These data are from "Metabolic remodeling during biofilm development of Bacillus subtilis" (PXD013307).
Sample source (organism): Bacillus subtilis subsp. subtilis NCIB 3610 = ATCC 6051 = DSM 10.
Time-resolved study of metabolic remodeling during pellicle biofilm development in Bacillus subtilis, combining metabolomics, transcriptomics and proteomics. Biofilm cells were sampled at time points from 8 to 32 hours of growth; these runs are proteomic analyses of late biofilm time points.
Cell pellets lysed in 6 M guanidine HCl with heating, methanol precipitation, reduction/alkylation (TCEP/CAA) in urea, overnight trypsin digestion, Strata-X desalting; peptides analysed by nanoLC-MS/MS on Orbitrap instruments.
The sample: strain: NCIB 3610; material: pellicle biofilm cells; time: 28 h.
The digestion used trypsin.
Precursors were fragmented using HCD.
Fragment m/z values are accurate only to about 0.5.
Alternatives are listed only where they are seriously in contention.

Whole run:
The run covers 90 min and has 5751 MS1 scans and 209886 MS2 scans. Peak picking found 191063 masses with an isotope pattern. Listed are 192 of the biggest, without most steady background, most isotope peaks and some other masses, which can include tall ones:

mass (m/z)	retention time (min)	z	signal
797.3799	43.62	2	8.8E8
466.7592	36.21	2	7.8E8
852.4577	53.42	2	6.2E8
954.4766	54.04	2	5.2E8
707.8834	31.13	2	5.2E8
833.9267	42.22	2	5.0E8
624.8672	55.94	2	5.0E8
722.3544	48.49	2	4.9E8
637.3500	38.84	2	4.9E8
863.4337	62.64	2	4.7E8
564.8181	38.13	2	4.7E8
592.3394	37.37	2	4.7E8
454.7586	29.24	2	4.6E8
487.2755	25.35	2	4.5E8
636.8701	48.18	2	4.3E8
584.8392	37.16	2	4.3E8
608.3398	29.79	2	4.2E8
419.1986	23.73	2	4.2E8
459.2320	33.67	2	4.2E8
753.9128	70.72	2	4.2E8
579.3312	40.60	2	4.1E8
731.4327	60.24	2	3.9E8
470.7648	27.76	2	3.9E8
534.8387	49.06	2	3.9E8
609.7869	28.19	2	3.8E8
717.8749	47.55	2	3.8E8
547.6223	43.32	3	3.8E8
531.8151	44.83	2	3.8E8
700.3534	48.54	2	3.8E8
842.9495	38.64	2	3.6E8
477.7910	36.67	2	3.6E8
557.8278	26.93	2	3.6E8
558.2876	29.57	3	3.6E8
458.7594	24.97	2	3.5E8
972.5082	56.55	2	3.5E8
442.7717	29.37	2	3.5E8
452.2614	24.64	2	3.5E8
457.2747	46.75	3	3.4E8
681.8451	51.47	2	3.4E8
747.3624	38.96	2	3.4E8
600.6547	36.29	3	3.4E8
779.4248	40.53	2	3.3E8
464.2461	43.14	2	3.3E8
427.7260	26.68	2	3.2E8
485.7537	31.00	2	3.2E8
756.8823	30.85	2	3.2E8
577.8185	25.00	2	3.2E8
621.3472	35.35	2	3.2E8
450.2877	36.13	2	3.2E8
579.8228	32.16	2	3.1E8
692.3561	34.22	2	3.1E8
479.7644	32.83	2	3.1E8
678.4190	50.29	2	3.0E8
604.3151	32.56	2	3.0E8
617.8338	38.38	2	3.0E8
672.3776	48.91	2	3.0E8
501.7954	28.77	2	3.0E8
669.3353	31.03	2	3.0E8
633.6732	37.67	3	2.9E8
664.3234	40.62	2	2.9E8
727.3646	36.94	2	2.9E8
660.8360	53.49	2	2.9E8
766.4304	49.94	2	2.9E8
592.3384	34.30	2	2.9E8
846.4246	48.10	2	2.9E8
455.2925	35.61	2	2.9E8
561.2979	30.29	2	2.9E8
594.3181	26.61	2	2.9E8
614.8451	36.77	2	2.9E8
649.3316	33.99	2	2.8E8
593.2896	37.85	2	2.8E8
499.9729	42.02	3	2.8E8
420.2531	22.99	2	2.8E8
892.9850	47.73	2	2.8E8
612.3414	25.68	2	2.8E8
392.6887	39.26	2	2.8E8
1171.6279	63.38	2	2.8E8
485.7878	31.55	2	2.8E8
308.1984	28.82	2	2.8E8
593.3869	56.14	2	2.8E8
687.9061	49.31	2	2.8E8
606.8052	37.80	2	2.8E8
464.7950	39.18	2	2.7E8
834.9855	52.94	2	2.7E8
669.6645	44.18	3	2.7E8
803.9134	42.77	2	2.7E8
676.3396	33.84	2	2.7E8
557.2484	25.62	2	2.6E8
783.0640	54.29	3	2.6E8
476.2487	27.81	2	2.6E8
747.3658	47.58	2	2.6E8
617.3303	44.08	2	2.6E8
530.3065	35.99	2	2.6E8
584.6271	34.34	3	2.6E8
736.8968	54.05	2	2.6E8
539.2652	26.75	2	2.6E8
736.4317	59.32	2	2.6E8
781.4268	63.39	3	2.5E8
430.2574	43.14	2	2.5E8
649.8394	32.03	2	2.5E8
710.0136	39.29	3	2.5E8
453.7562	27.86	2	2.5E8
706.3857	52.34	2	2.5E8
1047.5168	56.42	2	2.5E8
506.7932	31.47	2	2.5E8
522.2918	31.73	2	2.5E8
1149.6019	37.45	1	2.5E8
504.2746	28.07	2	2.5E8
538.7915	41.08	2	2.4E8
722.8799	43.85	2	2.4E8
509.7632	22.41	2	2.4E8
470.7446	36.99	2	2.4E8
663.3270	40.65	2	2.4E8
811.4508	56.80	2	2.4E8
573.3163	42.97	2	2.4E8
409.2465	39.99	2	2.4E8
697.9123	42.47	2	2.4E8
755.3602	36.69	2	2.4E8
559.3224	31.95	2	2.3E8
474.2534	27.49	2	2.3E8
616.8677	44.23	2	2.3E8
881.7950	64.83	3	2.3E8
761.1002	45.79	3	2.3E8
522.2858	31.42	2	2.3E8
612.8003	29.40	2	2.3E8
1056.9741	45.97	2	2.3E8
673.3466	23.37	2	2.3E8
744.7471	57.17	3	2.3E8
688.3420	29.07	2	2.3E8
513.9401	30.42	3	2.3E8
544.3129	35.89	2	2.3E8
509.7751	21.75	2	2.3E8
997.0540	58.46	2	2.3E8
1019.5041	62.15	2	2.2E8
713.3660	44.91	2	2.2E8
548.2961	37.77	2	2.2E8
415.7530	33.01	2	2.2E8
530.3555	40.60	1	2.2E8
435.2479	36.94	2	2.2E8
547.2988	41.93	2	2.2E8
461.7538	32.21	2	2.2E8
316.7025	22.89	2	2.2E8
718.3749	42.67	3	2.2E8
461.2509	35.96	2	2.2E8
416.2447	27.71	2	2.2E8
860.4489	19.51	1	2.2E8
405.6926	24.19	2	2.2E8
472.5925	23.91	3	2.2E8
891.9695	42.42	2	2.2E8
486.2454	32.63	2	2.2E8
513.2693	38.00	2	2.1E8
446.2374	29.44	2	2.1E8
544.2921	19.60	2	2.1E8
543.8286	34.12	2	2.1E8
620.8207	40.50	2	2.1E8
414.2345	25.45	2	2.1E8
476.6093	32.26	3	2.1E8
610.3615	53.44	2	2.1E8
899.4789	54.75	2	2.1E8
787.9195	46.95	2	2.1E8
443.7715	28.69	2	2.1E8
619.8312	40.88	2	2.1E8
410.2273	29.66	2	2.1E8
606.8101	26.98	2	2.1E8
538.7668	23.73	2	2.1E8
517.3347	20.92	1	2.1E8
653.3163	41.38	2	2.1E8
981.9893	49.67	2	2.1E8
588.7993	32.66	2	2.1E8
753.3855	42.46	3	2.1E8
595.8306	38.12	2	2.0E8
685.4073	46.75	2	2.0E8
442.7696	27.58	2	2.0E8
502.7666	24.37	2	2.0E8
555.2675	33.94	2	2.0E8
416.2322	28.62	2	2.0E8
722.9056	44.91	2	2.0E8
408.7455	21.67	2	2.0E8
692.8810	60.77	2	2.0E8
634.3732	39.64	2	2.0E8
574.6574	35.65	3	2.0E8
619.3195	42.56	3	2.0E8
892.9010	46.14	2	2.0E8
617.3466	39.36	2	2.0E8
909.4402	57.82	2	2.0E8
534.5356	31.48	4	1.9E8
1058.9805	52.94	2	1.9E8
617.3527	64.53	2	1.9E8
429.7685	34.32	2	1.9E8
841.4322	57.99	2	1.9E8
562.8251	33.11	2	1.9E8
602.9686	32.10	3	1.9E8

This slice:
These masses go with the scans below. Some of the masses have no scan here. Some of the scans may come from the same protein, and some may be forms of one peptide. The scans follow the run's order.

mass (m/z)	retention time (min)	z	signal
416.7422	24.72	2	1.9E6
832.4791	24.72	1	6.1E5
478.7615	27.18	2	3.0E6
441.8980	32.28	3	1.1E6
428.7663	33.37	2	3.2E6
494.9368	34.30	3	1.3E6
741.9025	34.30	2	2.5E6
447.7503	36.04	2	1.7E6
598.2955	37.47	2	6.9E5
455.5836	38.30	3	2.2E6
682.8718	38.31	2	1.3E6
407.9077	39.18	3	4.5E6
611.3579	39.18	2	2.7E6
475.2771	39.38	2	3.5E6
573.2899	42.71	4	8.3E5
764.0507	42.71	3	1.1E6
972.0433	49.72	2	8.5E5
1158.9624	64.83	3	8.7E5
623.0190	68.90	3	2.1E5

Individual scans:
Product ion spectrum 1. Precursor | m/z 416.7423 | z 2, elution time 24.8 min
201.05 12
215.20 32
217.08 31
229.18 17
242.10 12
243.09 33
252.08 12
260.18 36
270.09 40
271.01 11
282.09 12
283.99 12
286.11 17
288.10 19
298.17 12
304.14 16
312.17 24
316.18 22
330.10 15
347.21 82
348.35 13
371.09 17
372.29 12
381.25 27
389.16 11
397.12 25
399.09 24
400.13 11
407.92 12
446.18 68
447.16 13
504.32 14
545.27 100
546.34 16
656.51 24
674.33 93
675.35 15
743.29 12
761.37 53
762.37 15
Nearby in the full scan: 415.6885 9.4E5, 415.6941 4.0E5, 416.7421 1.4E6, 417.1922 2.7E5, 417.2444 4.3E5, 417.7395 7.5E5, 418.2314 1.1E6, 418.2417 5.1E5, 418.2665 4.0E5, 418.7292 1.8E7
Match: ASEVVSIK
ID confidence: confident
Fragment annotation:
242.10,y2-H2O
243.09,y2-NH3
260.18,y2
270.09,b3-H2O
288.10,b3
330.10,y3-NH3
347.21,y3
381.25,y7 2+
407.92,parent-H2O 2+
446.18,y4
447.16,y4 iso1
545.27,y5
546.34,y5 iso1
674.33,y6
675.35,y6 iso1
761.37,y7
762.37,y7 iso1

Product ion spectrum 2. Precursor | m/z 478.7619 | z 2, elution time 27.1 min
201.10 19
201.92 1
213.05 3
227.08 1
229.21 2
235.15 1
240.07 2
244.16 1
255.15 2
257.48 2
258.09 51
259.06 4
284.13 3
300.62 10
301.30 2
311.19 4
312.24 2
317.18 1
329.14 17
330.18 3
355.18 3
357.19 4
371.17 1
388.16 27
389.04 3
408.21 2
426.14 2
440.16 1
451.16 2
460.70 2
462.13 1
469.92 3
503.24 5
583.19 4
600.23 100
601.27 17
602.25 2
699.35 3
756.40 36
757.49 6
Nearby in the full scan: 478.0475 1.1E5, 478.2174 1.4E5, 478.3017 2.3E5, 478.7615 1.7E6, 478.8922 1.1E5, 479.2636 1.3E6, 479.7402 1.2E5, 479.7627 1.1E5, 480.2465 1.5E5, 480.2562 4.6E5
Match: SLGVPDAAAR
ID confidence: confident
Fragment annotation:
201.10,b2
240.07,b3-H2O
258.09,b3
300.62,y6 2+
317.18,y3
329.14,a4
357.19,b4
388.16,y4
389.04,y4 iso1
469.92,parent-H2O 2+
503.24,y5
583.19,y6-NH3
600.23,y6
601.27,y6 iso1
699.35,y7
756.40,y8
757.49,y8 iso1

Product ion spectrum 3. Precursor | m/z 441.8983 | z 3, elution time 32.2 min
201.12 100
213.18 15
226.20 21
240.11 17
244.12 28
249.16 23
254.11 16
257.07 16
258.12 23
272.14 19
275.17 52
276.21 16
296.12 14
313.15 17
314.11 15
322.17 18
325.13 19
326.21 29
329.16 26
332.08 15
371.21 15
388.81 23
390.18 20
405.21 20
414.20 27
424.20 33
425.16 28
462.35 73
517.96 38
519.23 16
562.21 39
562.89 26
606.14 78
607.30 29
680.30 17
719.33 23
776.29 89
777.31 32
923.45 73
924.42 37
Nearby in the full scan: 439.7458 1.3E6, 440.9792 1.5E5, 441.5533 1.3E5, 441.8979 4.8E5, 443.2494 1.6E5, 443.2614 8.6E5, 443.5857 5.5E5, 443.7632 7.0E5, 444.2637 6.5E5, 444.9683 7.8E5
Match: SLAEFGLSEDKK
ID confidence: confident
Fragment annotation:
201.12,b2
244.12,a3
254.11,b3-H2O
257.07,y2-H2O
258.12,y2-NH3
272.14,b3
275.17,y2
388.81,y7 2+
390.18,y3
462.35,y8 2+
519.23,y4
562.21,y10 2+
606.14,y5
607.30,y5 iso1
719.33,y6
776.29,y7
777.31,y7 iso1
923.45,y8
924.42,y8 iso1

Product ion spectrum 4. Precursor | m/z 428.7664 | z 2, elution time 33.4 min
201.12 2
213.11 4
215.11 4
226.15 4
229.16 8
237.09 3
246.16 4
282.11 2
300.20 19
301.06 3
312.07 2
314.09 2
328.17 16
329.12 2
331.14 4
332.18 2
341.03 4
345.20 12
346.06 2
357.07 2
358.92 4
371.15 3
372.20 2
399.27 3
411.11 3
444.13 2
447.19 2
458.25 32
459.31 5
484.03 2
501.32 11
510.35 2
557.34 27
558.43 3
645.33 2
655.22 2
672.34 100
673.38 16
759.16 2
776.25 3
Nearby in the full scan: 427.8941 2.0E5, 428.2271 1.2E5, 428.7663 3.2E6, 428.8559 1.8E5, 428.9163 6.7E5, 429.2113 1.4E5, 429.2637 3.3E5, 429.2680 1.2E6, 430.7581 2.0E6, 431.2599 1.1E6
Match: AIDVIVAR
ID confidence: confident
Fragment annotation:
229.16,y2-NH3
246.16,y2
282.11,b3-H2O
300.20,b3
328.17,y3-NH3
345.20,y3
399.27,b4
458.25,y4
459.31,y4 iso1
557.34,y5
558.43,y5 iso1
672.34,y6
673.38,y6 iso1

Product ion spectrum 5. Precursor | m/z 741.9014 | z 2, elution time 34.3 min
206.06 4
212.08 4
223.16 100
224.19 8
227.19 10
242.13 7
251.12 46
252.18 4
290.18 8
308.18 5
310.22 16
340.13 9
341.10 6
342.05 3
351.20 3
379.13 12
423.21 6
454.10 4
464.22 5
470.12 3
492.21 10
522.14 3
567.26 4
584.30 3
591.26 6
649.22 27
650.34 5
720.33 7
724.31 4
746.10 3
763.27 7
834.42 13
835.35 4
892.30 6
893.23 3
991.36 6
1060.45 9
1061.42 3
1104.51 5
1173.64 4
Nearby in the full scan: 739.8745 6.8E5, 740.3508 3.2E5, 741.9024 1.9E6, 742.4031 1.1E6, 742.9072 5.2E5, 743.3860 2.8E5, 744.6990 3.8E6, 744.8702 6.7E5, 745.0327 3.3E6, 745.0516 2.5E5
Match: HIGAIVENPELYK
ID confidence: confident
Fragment annotation:
223.16,a2
251.12,b2
290.18,b3-H2O
308.18,b3
310.22,y2
351.20,a4
379.13,b4
423.21,y3
464.22,a5
492.21,b5
591.26,b6
649.22,y5
650.34,y5 iso1
720.33,b7
763.27,y6
834.42,b8
835.35,b8 iso1
892.30,y7
893.23,y7 iso1
991.36,y8
1060.45,b10
1061.42,b10 iso1
1104.51,y9
1173.64,b11

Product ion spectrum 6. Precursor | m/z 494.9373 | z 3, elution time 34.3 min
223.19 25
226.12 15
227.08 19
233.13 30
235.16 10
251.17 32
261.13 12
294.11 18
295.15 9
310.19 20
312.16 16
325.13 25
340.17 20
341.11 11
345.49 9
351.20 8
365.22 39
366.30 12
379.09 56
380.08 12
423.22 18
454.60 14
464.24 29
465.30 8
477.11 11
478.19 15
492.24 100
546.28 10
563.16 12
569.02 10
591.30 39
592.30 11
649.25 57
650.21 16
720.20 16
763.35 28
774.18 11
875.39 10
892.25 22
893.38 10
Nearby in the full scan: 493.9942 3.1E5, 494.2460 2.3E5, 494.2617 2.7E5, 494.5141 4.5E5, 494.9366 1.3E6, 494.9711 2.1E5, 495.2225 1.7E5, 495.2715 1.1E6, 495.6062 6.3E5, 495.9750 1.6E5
The same neutral mass as scan 5, in a different charge state and at about the same time. Shared peaks include that scan's b5, b6, b7, y2, y3, y5, y6 and y7.
Match: HIGAIVENPELYK
ID confidence: confident
Fragment annotation:
223.19,a2
233.13,b2-H2O
251.17,b2
310.19,y2
325.13,y5 2+
379.09,b4
380.08,b4 iso1
423.22,y3
492.24,b5
591.30,b6
592.30,b6 iso1
649.25,y5
650.21,y5 iso1
720.20,b7
763.35,y6
892.25,y7
893.38,y7 iso1

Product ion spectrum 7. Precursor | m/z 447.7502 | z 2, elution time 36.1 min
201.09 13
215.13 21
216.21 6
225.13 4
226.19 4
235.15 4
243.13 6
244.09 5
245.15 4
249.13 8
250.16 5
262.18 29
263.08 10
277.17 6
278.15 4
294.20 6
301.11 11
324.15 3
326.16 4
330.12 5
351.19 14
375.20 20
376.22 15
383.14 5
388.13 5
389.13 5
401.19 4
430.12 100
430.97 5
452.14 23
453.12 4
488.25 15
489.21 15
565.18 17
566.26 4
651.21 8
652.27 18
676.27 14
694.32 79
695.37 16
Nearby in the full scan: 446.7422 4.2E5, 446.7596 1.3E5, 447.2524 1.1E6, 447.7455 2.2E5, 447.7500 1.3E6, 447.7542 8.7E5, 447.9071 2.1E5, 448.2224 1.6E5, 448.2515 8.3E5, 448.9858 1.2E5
Match: SIEITGFK
ID confidence: confident
Fragment annotation:
201.09,b2
277.17,y2-NH3
294.20,y2
330.12,b3
351.19,y3
452.14,y4
453.12,y4 iso1
565.18,y5
566.26,y5 iso1
694.32,y6
695.37,y6 iso1

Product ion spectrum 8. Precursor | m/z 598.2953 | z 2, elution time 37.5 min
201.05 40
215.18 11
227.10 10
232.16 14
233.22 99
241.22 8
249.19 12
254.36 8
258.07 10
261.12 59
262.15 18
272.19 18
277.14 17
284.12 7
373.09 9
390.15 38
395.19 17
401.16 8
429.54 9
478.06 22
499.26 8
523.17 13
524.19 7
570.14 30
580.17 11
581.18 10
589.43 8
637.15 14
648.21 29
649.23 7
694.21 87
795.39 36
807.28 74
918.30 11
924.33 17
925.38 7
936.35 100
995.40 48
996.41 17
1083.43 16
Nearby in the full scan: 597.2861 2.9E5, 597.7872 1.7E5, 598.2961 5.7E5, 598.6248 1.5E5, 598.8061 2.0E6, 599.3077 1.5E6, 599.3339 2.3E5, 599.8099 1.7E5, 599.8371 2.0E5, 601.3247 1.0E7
Against scan 3, this peptide measures about 128.10 Da lighter. Recurring here: that scan's b2 and b3. Shifted by that mass: that scan's y5 to 478.06 (y4 here), y7 to 648.21 (y6 here), y8 to 795.39 (y7 here).
Match: SLAEFGLSEDK
ID confidence: confident
Fragment annotation:
201.05,b2
254.36,b3-H2O
272.19,b3
373.09,a4 or y3-H2O
401.16,b4
478.06,y4
589.43,parent-H2O 2+
648.21,y6
649.23,y6 iso1
795.39,y7
924.33,y8
925.38,y8 iso1
995.40,y9
996.41,y9 iso1

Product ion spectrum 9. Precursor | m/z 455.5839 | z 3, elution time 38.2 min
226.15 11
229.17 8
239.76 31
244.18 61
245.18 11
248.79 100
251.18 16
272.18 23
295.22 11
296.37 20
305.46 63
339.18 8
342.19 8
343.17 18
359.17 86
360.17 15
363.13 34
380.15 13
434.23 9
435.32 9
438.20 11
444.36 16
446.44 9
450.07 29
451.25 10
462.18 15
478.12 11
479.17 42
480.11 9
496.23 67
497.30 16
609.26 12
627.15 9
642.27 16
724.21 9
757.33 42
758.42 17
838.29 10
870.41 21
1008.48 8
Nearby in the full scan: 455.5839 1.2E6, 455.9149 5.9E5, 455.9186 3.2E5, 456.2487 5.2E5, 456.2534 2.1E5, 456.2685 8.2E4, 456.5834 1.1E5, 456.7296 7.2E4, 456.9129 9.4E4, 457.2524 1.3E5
Match: LGLAQC[Carbamidomethyl]LLHDPK
ID confidence: probable
Fragment annotation:
226.15,y2-H2O
244.18,y2
248.79,y4 2+
305.46,y5 2+
342.19,y3-NH3
359.17,y3
360.17,y3 iso1
479.17,y4-NH3
480.11,y4-NH3 iso1
496.23,y4
497.30,y4 iso1
609.26,y5

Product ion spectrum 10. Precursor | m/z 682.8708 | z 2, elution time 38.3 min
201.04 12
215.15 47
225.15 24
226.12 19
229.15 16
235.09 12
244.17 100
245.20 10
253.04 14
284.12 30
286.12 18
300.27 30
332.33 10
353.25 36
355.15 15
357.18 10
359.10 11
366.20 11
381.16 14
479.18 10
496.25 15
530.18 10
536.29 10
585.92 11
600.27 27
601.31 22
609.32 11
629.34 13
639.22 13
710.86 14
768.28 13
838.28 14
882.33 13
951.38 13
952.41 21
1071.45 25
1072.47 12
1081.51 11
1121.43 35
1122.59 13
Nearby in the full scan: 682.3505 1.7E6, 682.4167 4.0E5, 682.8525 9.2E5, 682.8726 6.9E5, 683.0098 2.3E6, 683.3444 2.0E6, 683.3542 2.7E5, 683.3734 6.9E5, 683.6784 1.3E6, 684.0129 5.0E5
The same neutral mass as scan 9, at another charge and at about the same time. Recurring here: that scan's y2, y3, y4 and y5.
Match: LGLAQC[Carbamidomethyl]LLHDPK
ID confidence: confident
Fragment annotation:
244.17,y2
284.12,b3
355.15,b4
359.10,y3
479.18,y4-NH3
496.25,y4
609.32,y5
882.33,y7
1081.51,y9
1121.43,b10
1122.59,b10 iso1

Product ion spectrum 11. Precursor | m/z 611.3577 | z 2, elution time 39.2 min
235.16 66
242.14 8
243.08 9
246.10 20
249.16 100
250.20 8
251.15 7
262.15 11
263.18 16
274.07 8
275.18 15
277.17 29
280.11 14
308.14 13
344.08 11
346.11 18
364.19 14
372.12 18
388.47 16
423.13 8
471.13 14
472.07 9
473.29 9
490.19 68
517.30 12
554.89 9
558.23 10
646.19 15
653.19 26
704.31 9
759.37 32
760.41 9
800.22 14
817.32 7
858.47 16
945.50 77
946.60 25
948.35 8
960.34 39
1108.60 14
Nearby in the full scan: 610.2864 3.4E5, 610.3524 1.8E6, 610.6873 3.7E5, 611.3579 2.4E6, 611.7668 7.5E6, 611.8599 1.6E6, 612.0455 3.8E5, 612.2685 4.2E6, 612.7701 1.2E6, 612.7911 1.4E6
Match: LYSVLEELKK
ID confidence: confident
Fragment annotation:
249.16,a2
275.18,y2
277.17,b2
346.11,b3-H2O
364.19,b3
517.30,y4
554.89,y9 2+
558.23,b5-H2O
759.37,y6
760.41,y6 iso1
817.32,b7-NH3
858.47,y7
945.50,y8
946.60,y8 iso1
1108.60,y9

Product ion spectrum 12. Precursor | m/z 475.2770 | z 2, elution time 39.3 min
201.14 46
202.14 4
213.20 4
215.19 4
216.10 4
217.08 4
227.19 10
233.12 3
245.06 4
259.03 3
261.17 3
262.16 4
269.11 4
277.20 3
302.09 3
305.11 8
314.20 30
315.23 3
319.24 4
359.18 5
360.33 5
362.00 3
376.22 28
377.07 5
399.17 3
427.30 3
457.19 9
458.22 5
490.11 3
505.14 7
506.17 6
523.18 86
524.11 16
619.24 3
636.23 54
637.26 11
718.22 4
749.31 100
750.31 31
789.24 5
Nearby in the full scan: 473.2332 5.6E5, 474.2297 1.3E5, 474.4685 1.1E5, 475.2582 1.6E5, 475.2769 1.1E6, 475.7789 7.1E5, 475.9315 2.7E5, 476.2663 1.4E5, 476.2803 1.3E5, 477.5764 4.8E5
Match: TVLIFGGSR
ID confidence: confident
Fragment annotation:
201.14,b2
245.06,y2-NH3
262.16,y2
302.09,y3-NH3
314.20,b3
319.24,y3
359.18,y4-NH3
376.22,y4
377.07,y4 iso1
427.30,b4
523.18,y5
524.11,y5 iso1
619.24,y6-NH3
636.23,y6
637.26,y6 iso1
749.31,y7
750.31,y7 iso1

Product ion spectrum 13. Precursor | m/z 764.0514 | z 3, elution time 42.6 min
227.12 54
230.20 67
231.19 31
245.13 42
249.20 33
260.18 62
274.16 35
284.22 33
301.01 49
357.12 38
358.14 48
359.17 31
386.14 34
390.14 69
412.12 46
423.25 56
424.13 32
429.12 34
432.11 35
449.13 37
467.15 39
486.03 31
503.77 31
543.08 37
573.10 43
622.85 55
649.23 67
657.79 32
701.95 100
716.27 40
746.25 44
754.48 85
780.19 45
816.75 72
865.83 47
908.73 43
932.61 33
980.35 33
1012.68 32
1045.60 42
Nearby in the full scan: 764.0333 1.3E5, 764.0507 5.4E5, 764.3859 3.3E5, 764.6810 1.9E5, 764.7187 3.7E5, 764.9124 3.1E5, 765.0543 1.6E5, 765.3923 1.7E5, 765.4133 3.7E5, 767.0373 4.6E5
Match: GAADNMVTKPFLHQMPEYLK
ID confidence: confident
Fragment annotation:
260.18,y2
423.25,y3
429.12,b5
649.23,y5
701.95,y11 2+
780.19,y6
816.75,y13 2+
865.83,y14 2+
1045.60,y8

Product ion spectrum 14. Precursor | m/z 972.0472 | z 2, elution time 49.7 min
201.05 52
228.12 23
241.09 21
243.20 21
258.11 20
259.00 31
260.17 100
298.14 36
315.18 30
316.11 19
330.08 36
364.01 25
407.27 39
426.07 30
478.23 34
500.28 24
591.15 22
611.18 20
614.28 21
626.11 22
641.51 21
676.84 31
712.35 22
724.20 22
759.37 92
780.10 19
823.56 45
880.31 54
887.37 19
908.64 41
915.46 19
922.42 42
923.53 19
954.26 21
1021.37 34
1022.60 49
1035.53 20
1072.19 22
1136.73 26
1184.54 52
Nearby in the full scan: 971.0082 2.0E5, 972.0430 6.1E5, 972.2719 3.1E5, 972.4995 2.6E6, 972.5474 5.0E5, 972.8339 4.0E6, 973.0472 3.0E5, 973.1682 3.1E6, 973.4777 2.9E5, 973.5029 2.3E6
Match: IAISGGGTGGHIYPALAFIK
ID confidence: confident
Fragment annotation:
243.20,y2-NH3
260.17,y2
298.14,b3
407.27,y3
478.23,y4
641.51,b14 2+
676.84,b15 2+
759.37,y7
780.10,y16 2+
823.56,y17 2+
915.46,y19 2+
922.42,y8
923.53,y8 iso1
1021.37,b12
1035.53,y9
1184.54,b13

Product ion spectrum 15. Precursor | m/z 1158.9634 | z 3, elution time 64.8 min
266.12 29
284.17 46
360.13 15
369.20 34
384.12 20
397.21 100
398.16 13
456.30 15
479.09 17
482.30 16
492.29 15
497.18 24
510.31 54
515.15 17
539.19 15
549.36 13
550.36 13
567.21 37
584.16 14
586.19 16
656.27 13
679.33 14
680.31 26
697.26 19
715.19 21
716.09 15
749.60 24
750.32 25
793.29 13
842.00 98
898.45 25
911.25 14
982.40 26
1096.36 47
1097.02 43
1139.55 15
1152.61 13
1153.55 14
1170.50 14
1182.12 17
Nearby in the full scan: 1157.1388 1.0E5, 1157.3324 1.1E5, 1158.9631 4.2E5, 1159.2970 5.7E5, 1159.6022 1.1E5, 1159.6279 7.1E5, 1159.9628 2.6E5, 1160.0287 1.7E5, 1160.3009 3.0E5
Match: AGATTIAEITALGIPSVLIPSPYVTANHQEVNAR
ID confidence: probable
Fragment annotation:
360.13,y3
384.12,b5-H2O
497.18,b6-H2O
515.15,b6
586.19,b7
697.26,b8-H2O
715.19,b8
793.29,y14 2+
842.00,y15 2+
898.45,y16 2+
982.40,b11-H2O
1096.36,y20 2+
1139.55,y10
1170.50,b13
1182.12,y22 2+

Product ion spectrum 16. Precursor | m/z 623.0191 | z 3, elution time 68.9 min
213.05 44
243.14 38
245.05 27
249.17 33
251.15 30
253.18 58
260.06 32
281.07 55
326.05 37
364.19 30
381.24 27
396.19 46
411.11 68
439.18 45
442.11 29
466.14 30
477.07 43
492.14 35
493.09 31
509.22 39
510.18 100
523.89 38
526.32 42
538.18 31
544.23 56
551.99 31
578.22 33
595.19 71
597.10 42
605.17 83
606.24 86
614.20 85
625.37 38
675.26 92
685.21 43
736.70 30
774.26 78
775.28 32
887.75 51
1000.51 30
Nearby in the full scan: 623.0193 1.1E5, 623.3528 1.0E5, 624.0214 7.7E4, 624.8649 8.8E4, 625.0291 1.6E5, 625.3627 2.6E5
Match: EEVPAVIELLVMQQIR
ID confidence: probable
Fragment annotation:
526.32,b5 or y4-H2O
544.23,y4
597.10,b11 2+
625.37,b6
675.26,y5
774.26,y6
775.28,y6 iso1
1000.51,y8

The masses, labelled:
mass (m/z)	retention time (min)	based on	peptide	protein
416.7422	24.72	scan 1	ASEVVSIK	murG
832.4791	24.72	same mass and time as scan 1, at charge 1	ASEVVSIK	murG
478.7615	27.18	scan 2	SLGVPDAAAR	murG
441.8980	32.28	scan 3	SLAEFGLSEDKK	murG
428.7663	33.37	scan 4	AIDVIVAR	murG
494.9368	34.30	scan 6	HIGAIVENPELYK	yhcH
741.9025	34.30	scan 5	HIGAIVENPELYK	yhcH
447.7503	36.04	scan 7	SIEITGFK	murG
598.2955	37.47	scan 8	SLAEFGLSEDK	murG
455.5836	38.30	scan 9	LGLAQC[Carbamidomethyl]LLHDPK	yhcH
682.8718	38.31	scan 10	LGLAQC[Carbamidomethyl]LLHDPK	yhcH
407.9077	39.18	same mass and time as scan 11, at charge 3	LYSVLEELKK	murG
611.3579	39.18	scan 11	LYSVLEELKK	murG
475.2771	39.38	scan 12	TVLIFGGSR	murG
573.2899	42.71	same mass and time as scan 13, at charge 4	GAADNMVTKPFLHQMPEYLK	murG
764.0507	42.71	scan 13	GAADNMVTKPFLHQMPEYLK	murG
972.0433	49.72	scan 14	IAISGGGTGGHIYPALAFIK	murG
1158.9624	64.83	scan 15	AGATTIAEITALGIPSVLIPSPYVTANHQEVNAR	murG
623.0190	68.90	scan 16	EEVPAVIELLVMQQIR	yhcH

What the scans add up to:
- Scans 1, 2, 3, 4, 7, 8, 11, 12, 13, 14 and 15: 11 peptides of UDP-N-acetylglucosamine--N-acetylmuramyl-(pentapeptide) pyrophosphoryl-undecaprenol N-acetylglucosamine transferase (murG, P37585). These scans cover residues 3-22, 56-63, 165-172, 176-196, 239-300 and 344-363 of its 363 residues.
- Scans 5, 6, 9, 10 and 16: 3 peptides of Uncharacterized ABC transporter ATP-binding protein YhcH (yhcH, P54592). These scans cover residues 78-90, 141-152 and 261-276 of its 305 residues.